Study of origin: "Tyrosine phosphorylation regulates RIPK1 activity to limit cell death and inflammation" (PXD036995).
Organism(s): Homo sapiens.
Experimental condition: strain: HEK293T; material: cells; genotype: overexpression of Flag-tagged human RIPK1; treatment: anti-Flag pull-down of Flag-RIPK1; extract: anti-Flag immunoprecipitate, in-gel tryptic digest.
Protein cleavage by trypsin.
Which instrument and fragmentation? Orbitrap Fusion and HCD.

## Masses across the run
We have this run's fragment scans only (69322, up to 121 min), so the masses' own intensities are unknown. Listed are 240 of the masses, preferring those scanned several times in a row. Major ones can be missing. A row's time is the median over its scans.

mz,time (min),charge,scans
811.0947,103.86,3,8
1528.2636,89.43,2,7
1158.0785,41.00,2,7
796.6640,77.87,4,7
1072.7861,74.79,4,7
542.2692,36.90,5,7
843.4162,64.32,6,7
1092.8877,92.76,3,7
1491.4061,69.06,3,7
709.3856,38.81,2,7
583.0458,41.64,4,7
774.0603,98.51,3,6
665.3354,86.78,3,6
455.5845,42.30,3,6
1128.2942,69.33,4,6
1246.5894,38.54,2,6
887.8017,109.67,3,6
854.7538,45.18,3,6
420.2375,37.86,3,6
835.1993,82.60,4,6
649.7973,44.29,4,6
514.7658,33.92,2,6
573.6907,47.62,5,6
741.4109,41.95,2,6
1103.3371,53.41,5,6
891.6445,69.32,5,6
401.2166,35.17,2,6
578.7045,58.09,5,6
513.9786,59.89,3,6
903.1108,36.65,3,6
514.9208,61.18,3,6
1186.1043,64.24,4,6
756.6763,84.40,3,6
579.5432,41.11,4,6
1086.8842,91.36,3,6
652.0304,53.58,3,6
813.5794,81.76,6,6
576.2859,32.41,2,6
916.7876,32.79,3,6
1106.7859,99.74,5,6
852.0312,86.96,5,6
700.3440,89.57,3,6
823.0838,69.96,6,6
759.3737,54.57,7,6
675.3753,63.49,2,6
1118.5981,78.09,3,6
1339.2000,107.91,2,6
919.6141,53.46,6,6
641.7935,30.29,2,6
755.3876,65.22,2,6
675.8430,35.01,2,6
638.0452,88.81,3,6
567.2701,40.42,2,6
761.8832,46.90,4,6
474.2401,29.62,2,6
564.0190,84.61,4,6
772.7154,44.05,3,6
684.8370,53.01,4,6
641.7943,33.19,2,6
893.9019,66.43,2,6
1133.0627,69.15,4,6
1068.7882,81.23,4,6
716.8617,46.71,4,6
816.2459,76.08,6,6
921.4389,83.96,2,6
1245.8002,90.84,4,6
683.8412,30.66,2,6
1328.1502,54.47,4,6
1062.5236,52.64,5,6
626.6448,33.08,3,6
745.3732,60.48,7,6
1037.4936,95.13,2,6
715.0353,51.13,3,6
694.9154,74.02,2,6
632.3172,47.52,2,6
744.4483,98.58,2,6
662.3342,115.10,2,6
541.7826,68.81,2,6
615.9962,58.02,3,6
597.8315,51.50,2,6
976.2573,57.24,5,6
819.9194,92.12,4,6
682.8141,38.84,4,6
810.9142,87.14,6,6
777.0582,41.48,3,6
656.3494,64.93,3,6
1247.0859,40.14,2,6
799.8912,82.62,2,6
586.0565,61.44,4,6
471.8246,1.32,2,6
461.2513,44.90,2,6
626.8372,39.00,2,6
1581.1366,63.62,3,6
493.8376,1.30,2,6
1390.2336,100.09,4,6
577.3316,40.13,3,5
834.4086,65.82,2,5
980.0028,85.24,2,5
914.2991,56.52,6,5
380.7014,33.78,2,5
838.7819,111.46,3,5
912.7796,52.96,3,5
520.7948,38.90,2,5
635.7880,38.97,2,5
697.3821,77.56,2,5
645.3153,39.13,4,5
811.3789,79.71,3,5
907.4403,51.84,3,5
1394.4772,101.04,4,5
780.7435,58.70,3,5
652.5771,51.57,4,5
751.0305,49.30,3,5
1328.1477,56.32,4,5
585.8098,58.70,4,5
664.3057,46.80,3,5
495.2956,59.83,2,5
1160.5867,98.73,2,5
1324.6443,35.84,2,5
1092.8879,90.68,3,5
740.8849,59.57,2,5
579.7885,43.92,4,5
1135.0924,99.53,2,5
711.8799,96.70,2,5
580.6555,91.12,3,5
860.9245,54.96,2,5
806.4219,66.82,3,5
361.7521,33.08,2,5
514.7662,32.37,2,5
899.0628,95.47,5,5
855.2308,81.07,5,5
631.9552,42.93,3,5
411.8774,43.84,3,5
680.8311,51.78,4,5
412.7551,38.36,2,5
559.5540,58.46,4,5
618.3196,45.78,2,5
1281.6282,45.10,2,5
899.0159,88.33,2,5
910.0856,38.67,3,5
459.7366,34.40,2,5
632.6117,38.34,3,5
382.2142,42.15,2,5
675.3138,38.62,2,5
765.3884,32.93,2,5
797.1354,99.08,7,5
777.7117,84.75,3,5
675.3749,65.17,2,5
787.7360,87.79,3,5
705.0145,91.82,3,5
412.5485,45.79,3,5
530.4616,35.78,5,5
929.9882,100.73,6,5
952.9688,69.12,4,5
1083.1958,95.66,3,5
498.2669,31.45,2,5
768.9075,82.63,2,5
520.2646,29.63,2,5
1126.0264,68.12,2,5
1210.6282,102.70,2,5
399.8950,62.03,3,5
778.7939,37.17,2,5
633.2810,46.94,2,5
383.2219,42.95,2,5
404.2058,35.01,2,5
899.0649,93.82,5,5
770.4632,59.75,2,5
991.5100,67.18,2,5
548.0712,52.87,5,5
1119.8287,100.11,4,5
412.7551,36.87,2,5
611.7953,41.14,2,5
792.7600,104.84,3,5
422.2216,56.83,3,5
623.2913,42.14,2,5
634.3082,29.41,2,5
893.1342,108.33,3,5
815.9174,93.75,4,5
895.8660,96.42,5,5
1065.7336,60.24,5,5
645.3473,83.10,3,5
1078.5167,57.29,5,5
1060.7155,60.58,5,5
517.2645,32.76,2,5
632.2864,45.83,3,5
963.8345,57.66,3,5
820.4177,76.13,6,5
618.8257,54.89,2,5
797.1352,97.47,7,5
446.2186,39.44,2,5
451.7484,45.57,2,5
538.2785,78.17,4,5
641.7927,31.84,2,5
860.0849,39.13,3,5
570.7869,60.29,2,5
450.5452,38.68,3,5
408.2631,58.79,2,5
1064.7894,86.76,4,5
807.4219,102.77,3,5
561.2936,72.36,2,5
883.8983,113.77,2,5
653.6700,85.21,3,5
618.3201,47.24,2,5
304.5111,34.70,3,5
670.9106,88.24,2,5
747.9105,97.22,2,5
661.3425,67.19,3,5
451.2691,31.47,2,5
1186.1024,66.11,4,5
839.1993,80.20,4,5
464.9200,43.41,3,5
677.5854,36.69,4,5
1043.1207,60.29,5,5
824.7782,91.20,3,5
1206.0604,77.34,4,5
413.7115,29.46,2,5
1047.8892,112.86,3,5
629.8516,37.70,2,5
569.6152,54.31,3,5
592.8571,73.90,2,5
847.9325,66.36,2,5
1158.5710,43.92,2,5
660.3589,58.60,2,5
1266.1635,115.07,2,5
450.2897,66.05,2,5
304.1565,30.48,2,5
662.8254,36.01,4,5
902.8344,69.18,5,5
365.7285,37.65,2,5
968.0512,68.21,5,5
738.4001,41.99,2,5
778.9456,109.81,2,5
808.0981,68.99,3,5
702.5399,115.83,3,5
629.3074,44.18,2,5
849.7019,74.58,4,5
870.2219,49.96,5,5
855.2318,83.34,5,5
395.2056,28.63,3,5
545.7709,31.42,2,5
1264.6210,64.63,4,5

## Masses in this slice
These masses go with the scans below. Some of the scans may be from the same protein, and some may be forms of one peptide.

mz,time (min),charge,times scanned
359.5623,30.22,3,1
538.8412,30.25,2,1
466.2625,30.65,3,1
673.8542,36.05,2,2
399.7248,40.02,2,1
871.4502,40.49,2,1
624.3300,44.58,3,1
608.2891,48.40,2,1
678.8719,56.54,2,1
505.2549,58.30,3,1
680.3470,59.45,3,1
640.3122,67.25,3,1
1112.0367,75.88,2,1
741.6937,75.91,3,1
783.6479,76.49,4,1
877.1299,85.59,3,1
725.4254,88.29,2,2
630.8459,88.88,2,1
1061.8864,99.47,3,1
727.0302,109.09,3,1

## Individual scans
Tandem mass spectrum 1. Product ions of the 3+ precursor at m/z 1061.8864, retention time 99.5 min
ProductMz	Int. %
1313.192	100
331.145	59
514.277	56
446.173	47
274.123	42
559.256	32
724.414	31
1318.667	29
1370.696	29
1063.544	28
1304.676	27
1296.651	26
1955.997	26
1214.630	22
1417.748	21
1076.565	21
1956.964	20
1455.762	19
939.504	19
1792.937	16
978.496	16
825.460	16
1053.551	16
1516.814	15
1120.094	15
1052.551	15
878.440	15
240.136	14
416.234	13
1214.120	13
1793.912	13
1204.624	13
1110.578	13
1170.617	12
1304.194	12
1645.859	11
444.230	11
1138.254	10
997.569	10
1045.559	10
Fragment ions: {"274.123": "b2+", "331.145": "b3+", "416.234": "a4+", "444.230": "b4+", "446.173": "internal-C[Carbamidomethyl]GLD", "514.277": "y5+", "559.256": "b5+", "724.414": "y7+", "825.460": "y8+", "939.504": "y9+", "978.496": "y17++", "1063.544": "y19++", "1076.565": "y10+", "1120.094": "y20++", "1170.617": "y21++", "1204.624": "y11+", "1214.120": "y22++", "1214.630": "y22++ iso1", "1304.194": "y24-H2O++", "1304.676": "y24-NH3++", "1313.192": "y24++", "1318.667": "y12+", "1370.696": "y25++", "1417.748": "y13+", "1455.762": "y27++", "1516.814": "y14+", "1645.859": "y15+", "1792.937": "y16+", "1955.997": "y17+"}
Candidate: IC[Carbamidomethyl]GLDPTSTLGIYFEVVNQHNTPIPQGGR
Probability correct: 90%

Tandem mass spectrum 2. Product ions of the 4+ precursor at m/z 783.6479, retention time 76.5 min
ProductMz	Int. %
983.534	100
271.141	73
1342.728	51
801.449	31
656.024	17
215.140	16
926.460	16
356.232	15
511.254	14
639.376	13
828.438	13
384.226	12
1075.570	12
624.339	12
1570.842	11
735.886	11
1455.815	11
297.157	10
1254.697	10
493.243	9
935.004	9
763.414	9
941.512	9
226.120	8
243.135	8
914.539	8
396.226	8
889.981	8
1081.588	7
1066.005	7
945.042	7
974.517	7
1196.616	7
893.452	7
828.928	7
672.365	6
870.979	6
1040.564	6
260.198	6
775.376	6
Fragment ions: -
Candidate: no reliable match

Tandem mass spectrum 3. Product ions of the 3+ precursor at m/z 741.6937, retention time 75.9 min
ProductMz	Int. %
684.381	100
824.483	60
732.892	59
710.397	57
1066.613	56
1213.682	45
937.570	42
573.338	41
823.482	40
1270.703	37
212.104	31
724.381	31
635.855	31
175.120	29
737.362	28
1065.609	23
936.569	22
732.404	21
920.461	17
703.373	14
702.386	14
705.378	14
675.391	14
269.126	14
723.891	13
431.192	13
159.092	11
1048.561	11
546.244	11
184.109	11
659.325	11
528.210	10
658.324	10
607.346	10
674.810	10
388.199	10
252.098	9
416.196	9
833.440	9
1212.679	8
Fragment ions: {"159.092": "immonium W", "175.120": "y1+", "705.378": "y6+", "737.362": "y15++", "833.440": "y7+", "920.461": "y8+"}
Candidate: LSWDFTPGPSSGASQC[Carbamidomethyl]TGVLR
Probability correct: 90%
Likely co-fragmented peptide: NPGFEIIHGLLDR, charge 2, m/z 740.90; its peaks: b2+ 212.104, b3+ 269.126, b4+ 416.196, y5+ 573.338, b6+ 658.324, y6+ 710.397, y7+ 823.482, y8+ 936.569, y9+ 1065.609, y10+ 1212.679

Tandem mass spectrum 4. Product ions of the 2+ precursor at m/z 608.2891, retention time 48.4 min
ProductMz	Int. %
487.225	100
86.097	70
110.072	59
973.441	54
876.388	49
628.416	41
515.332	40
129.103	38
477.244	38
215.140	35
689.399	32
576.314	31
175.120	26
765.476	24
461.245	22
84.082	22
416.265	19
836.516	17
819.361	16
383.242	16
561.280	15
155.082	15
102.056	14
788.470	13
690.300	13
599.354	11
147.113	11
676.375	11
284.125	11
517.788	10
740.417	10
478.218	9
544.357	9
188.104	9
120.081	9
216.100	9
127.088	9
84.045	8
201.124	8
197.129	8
Fragment ions: {"84.045": "immonium E-H2O", "86.097": "immonium L/I", "102.056": "a1+", "127.088": "internal-PG-CO", "155.082": "internal-PG", "175.120": "y1+", "215.140": "a2+", "284.125": "internal-PGE", "478.218": "y8-H2O++", "487.225": "y8++", "561.280": "y4+", "819.361": "y6+", "876.388": "y7+", "973.441": "y8+"}
Candidate: ELPGEEAWER
Probability correct: 99%

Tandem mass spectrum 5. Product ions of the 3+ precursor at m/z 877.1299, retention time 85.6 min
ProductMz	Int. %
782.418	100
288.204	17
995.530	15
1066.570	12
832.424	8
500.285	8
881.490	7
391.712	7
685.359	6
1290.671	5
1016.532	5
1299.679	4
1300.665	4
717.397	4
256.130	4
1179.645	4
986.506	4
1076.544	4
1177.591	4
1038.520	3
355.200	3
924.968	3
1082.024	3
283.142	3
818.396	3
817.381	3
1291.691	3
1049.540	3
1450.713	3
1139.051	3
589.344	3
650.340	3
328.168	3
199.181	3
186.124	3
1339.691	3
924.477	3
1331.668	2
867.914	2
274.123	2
Fragment ions: {"274.123": "internal-LC[Carbamidomethyl]", "283.142": "internal-PGQ", "288.204": "y2+", "391.712": "y7++", "500.285": "y4+", "589.344": "b5+", "685.359": "y6+", "717.397": "b6+", "782.418": "y7+", "832.424": "b7+", "881.490": "y8+", "924.477": "b16++", "995.530": "y9+", "1049.540": "y10-NH3+", "1066.570": "y10+", "1076.544": "b9+", "1177.591": "b10+", "1179.645": "y11+", "1290.671": "b11+", "1339.691": "y12+", "1450.713": "b12+"}
Candidate: FKEALQDPFTLC[Carbamidomethyl]LANVPGQPDLR
Probability correct: 99%

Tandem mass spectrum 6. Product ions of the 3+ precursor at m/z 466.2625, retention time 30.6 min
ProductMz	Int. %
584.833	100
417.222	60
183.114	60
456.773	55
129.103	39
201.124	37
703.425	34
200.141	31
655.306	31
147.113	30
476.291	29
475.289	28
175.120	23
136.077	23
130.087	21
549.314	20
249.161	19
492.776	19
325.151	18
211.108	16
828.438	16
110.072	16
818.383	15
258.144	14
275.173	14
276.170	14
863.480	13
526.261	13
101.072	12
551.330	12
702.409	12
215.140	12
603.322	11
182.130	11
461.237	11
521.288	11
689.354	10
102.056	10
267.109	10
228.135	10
Fragment ions: {"101.072": "immonium Q", "102.056": "a1+", "175.120": "y1+", "201.124": "a2+", "211.108": "b2-H2O+", "276.170": "b5-H2O++", "417.222": "y5+", "492.776": "y10++", "526.261": "internal-PQSVGG", "549.314": "y11++", "551.330": "b5-H2O+", "584.833": "y12++", "603.322": "y7+", "828.438": "y9+", "863.480": "b8-H2O+"}
Candidate: EVALRPQSVGGGAR
Probability correct: 99%

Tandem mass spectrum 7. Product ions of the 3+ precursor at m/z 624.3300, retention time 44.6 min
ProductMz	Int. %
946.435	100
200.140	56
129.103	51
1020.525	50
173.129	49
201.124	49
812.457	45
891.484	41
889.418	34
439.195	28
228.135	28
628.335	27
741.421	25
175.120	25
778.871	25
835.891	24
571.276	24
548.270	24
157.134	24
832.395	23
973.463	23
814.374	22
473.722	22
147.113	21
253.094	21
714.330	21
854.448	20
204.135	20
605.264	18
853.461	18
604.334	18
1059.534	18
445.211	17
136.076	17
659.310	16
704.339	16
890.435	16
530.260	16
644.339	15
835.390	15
Fragment ions: {"157.134": "a2+", "175.120": "y1+", "228.135": "internal-LGG", "445.211": "y8++", "473.722": "y9++", "530.260": "y10++", "571.276": "y4+", "628.335": "b6+", "741.421": "b7+", "812.457": "b8+", "832.395": "y7+", "889.418": "y8+", "946.435": "y9+", "1059.534": "y10+"}
Candidate: ALGKEEIALGGGGFC[Carbamidomethyl]VHR
Probability correct: 90%

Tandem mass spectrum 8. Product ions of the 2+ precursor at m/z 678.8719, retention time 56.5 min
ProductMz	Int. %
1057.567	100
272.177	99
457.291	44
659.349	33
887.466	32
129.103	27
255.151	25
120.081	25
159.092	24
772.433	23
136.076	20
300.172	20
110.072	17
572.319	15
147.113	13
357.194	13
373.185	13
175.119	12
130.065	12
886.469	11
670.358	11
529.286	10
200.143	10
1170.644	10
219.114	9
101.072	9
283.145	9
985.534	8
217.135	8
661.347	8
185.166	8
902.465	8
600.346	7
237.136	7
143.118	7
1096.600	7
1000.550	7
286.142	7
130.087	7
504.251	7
Fragment ions: {"159.092": "immonium W", "175.119": "y1+", "255.151": "y2-NH3+", "272.177": "y2+", "286.142": "internal-GLD", "300.172": "b2+", "357.194": "b3+", "457.291": "y4+", "529.286": "y10++", "572.319": "y5+", "659.349": "y6+", "670.358": "precursor-NH3++", "772.433": "y7+", "887.466": "y8+", "1000.550": "y9+", "1057.567": "y10+", "1170.644": "y11+"}
Candidate: WIGLDLSN[Deamidated]GKPR
Probability correct: 99%

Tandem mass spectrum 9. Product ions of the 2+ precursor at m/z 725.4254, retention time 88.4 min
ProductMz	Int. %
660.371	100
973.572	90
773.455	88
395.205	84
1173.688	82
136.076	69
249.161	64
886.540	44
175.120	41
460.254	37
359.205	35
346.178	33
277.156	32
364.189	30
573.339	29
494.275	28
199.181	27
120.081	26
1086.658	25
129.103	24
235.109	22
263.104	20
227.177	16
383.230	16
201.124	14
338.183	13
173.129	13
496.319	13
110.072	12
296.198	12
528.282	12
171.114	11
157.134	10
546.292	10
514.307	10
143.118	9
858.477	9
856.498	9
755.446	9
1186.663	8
Fragment ions: {"136.076": "immonium Y", "173.129": "internal-SL-CO", "175.120": "y1+", "199.181": "internal-LL-CO", "201.124": "internal-SL", "227.177": "internal-LL", "249.161": "a2+", "277.156": "b2+", "346.178": "b3-H2O+", "359.205": "y3+", "364.189": "b3+", "460.254": "y4+", "546.292": "b5-H2O+", "573.339": "y5+", "660.371": "y6+", "755.446": "y7-H2O+", "773.455": "y7+", "886.540": "y8+", "973.572": "y9+", "1086.658": "y10+", "1173.688": "y11+"}
Candidate: LYSLSLLSLTPSR
Probability correct: 99%

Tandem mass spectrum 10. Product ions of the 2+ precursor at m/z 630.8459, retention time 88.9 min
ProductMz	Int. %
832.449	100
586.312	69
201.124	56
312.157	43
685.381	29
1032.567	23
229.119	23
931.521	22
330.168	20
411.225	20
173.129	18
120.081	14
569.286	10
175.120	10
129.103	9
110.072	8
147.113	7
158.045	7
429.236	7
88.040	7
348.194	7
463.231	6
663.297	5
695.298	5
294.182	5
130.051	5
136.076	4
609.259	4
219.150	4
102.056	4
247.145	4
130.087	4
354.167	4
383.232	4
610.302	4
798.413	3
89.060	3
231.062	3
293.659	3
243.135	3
Fragment ions: {"88.040": "a1+", "120.081": "immonium F", "175.120": "y1+", "201.124": "a2+", "219.150": "internal-VF-CO", "229.119": "b2+", "247.145": "internal-VF", "312.157": "b3-H2O+", "330.168": "b3+", "348.194": "internal-TVF", "411.225": "b4-H2O+", "429.236": "b4+", "569.286": "y4-NH3+", "586.312": "y4+", "685.381": "y5+", "832.449": "y6+", "931.521": "y7+", "1032.567": "y8+"}
Candidate: DITVFVPQWR
Probability correct: 99%

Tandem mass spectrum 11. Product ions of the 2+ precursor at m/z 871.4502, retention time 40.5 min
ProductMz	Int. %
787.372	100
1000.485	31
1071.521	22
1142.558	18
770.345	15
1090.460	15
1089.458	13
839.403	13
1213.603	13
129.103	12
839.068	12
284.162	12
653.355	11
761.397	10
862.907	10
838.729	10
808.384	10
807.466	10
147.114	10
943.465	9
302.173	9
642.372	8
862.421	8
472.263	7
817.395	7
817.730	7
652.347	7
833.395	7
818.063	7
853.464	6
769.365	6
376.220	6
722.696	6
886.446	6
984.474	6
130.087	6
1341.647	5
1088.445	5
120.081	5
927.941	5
Fragment ions: {"129.103": "y1-H2O+", "130.087": "y1-NH3+", "147.114": "y1+", "284.162": "b3-H2O+", "302.173": "b3+", "769.365": "y9-H2O+", "770.345": "y9-NH3+", "787.372": "y9+", "886.446": "y10+", "943.465": "y11+", "1000.485": "y12+", "1071.521": "y13+", "1142.558": "y14+", "1213.603": "y15+", "1341.647": "y16+"}
Candidate: TSIVQAAAGGVPGGGSNNGK
Probability correct: 99%

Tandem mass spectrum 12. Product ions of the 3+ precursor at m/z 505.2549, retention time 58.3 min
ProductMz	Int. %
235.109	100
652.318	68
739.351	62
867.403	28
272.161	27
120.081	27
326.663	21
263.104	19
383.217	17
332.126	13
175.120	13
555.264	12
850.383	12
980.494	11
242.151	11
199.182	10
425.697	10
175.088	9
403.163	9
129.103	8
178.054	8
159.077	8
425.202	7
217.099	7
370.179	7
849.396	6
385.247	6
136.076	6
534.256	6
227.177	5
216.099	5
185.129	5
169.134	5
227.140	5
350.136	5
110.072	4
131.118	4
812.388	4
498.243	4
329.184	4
Fragment ions: {"110.072": "immonium H", "120.081": "immonium F", "159.077": "internal-SA", "175.120": "y1+", "185.129": "internal-AL", "199.182": "internal-LL-CO", "216.099": "internal-QS", "227.177": "internal-LL", "235.109": "a2+", "242.151": "internal-LQ", "263.104": "b2+", "272.161": "internal-SAL", "326.663": "y6++", "329.184": "internal-LQS", "332.126": "b3-H2O+", "350.136": "b3+", "370.179": "y7++", "383.217": "y3+", "385.247": "internal-SALL", "403.163": "b4-H2O+", "425.202": "y8-H2O++", "425.697": "y8-NH3++", "498.243": "y4+", "534.256": "b5+", "555.264": "y5+", "652.318": "y6+", "739.351": "y7+", "849.396": "y8-H2O+", "850.383": "y8-NH3+", "867.403": "y8+", "980.494": "y9+"}
Candidate: DFSALLQSPGDAHR
Probability correct: 99%

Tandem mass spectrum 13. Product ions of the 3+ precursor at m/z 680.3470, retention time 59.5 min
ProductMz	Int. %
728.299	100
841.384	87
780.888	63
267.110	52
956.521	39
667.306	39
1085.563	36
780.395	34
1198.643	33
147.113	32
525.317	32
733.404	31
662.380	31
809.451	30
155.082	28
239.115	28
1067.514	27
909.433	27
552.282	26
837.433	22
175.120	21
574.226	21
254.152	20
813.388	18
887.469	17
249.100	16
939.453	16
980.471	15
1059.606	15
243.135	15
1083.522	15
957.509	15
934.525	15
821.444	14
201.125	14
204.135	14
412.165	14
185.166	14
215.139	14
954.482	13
Fragment ions: {"147.113": "y1+", "155.082": "internal-PG", "215.139": "internal-LE-CO", "239.115": "a2+", "243.135": "internal-LE", "249.100": "b2-H2O+", "267.110": "b2+", "412.165": "b3-H2O+", "525.317": "y4+", "574.226": "b5+", "662.380": "y5+", "728.299": "b7+", "733.404": "y12++", "809.451": "y6+", "813.388": "a8+", "841.384": "b8+", "954.482": "b9+", "956.521": "y7+", "1083.522": "b10+", "1085.563": "y8+", "1198.643": "y9+"}
Candidate: HEYGSPGILEFFHHQLK
Probability correct: 99%

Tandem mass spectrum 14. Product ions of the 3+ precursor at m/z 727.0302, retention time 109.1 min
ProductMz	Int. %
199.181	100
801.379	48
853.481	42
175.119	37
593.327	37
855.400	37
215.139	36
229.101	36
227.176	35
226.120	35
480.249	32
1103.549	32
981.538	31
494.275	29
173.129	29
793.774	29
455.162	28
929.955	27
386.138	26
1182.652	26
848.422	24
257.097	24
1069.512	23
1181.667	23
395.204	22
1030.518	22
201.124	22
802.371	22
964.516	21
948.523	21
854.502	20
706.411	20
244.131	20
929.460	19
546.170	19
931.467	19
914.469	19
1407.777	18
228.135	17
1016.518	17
Fragment ions: {"229.101": "a2+", "257.097": "b2+", "386.138": "b3+", "480.249": "y4+", "546.170": "b4+", "593.327": "y5+", "706.411": "y6+", "853.481": "y7+", "964.516": "y8-NH3+", "981.538": "y8+", "1181.667": "y10+"}
Candidate: C[Pyro-carbamidomethyl]IEC[Carbamidomethyl]VQPQSLQFIIDAFK
Probability correct: 75%

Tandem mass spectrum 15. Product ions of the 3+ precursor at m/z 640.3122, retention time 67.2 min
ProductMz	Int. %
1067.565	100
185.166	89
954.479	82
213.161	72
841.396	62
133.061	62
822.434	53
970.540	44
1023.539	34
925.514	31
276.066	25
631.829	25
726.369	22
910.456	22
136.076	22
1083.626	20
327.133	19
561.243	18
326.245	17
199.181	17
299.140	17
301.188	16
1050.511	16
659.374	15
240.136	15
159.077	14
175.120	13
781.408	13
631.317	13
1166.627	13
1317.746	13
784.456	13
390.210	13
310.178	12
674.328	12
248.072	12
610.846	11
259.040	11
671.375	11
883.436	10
Fragment ions: {"248.072": "a2+", "276.066": "b2+", "301.188": "y3+", "327.133": "internal-PDN", "561.243": "internal-PDNPH", "610.846": "y10++", "659.374": "y11++", "671.375": "y6+", "674.328": "internal-PDNPHI", "784.456": "y7+", "822.434": "y14++", "970.540": "y8+", "1083.626": "y9+", "1317.746": "y11+"}
Candidate: DC[Carbamidomethyl]PDNPHIWLQLEGPK
Probability correct: 99%
Likely co-fragmented peptide: IVLLDSSLEYK, charge 2, m/z 640.37; its peaks: b2+ 213.161, y2+ 310.178, b3+ 326.245, y6+ 726.369, y7+ 841.396, y8+ 954.479, y9+ 1067.565

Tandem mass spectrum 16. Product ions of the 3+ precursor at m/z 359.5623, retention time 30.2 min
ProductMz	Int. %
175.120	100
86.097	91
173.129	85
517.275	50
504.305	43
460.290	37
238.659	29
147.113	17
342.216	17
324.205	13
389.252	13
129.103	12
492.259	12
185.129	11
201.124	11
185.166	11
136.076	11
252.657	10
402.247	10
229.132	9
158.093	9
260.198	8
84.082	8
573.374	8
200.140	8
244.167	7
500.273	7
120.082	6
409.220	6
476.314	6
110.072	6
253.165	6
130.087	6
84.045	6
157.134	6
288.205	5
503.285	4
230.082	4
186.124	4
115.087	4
Fragment ions: {"86.097": "immonium L/I", "110.072": "immonium H", "157.134": "internal-IA-CO", "158.093": "y1-NH3+", "175.120": "y1+", "185.129": "internal-IA", "186.124": "y3-H2O++", "252.657": "b4++", "253.165": "b2-NH3+", "288.205": "y2+", "389.252": "y3+", "460.290": "y4+", "476.314": "a4+", "504.305": "b4+", "573.374": "y5+"}
Candidate: IRPHIATLR
Probability correct: 99%

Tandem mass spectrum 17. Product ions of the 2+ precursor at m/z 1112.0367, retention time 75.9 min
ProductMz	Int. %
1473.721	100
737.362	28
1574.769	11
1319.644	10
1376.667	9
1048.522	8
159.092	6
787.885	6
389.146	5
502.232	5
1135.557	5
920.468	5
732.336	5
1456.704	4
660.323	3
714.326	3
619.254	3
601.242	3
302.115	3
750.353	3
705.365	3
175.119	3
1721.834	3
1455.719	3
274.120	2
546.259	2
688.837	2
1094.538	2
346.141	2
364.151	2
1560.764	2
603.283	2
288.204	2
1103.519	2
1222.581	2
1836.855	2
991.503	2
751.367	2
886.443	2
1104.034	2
The same neutral mass as scan 3, at another charge and at about the same time. Shared peaks include that scan's y1+, y6+, y8+ and y15++.
Fragment ions: {"159.092": "immonium W", "175.119": "y1+", "274.120": "internal-SW", "288.204": "y2+", "302.115": "internal-WD", "346.141": "internal-DFT-H2O", "364.151": "internal-DFT", "389.146": "internal-SWD", "502.232": "b4+", "603.283": "y12-NH3++", "660.323": "y13++", "688.837": "y14++", "705.365": "y6+", "732.336": "b6-H2O+", "737.362": "y15++", "750.353": "b6+", "787.885": "y16++", "920.468": "y8+", "991.503": "y9+", "1048.522": "y10+", "1103.519": "precursor-NH3++", "1135.557": "y11+", "1222.581": "y12+", "1319.644": "y13+", "1376.667": "y14+", "1455.719": "y15-H2O+", "1456.704": "y15-NH3+", "1473.721": "y15+", "1574.769": "y16+", "1721.834": "y17+", "1836.855": "y18+"}
Candidate: LSWDFTPGPSSGASQC[Carbamidomethyl]TGVLR
Probability correct: 99%

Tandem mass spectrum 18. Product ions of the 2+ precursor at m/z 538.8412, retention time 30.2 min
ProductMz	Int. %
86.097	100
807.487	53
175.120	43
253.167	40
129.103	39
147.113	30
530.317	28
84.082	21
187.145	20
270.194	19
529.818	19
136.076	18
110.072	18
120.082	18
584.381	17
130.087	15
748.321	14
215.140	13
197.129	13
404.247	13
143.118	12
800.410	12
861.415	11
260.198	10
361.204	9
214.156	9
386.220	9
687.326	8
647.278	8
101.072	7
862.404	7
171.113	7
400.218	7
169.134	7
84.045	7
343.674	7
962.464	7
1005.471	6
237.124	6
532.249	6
Fragment ions: {"86.097": "immonium L/I", "110.072": "immonium H", "175.120": "y1+", "187.145": "internal-TL-CO", "197.129": "internal-TL-H2O", "215.140": "internal-TL", "253.167": "b2-NH3+", "270.194": "b2+", "404.247": "y7++", "530.317": "precursor-NH3++", "807.487": "y7+"}
Candidate: IRPHIATLR
Probability correct: 90%

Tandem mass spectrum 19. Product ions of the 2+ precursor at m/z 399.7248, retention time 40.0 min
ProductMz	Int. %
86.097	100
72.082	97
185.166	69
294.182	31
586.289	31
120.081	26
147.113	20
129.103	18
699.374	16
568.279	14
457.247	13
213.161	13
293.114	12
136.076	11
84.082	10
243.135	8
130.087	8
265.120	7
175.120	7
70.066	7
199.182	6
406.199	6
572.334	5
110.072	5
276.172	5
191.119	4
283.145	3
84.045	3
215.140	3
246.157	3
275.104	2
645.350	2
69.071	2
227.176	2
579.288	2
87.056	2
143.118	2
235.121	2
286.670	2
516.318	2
Fragment ions: -
Candidate: none found

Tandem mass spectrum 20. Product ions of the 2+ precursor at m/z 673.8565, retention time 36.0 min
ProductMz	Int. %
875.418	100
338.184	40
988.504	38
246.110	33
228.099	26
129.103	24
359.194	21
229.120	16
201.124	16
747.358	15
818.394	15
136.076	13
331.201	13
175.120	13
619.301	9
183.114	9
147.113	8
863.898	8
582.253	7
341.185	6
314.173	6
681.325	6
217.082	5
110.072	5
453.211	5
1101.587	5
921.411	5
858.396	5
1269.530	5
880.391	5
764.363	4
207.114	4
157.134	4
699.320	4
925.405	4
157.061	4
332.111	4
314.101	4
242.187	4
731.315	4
Fragment ions: {"157.061": "b2-H2O+", "175.120": "y1+", "228.099": "b3-H2O+", "246.110": "b3+", "331.201": "a4+", "341.185": "b4-H2O+", "359.194": "b4+", "619.301": "y5+", "747.358": "y6+", "818.394": "y7+", "858.396": "y8-NH3+", "875.418": "y8+", "988.504": "y9+", "1101.587": "y10+"}
Candidate: SSALLGAQC[Carbamidomethyl]QGVR
Probability correct: 90%

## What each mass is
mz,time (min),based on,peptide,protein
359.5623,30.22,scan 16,IRPHIATLR,PUM1
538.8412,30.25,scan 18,IRPHIATLR,PUM1
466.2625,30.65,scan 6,EVALRPQSVGGGAR,KHNYN
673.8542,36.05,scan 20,SSALLGAQC[Carbamidomethyl]QGVR,KHNYN
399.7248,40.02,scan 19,not assigned,-
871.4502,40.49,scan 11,TSIVQAAAGGVPGGGSNNGK,PDLIM7
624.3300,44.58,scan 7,ALGKEEIALGGGGFC[Carbamidomethyl]VHR,KHNYN
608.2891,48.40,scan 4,ELPGEEAWER,KHNYN
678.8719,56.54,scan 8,WIGLDLSN[Deamidated]GKPR,TCP1
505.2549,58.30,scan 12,DFSALLQSPGDAHR,KHNYN
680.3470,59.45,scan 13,HEYGSPGILEFFHHQLK,CYFIP1 (or a close relative)
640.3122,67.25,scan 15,DC[Carbamidomethyl]PDNPHIWLQLEGPK,KHNYN
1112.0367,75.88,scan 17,LSWDFTPGPSSGASQC[Carbamidomethyl]TGVLR,KHNYN
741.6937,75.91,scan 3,LSWDFTPGPSSGASQC[Carbamidomethyl]TGVLR,KHNYN
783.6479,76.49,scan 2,not assigned,-
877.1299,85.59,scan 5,FKEALQDPFTLC[Carbamidomethyl]LANVPGQPDLR,KHNYN
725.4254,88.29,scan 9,LYSLSLLSLTPSR,KHNYN
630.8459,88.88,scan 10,DITVFVPQWR,KHNYN
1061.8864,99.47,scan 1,IC[Carbamidomethyl]GLDPTSTLGIYFEVVNQHNTPIPQGGR,SEC23B
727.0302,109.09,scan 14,C[Pyro-carbamidomethyl]IEC[Carbamidomethyl]VQPQSLQFIIDAFK (uncertain),"PUM1 (or a close relative), if the peptide is right"

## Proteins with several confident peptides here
- Scans 3, 4, 5, 6, 7, 9, 10, 12, 15, 17 and 20: 10 peptides of Protein KHNYN (KHNYN, O15037). These scans cover residues 45-60, 142-176, 213-225, 274-297, 306-323, 416-438, 476-485 and 501-513 of its 678 residues.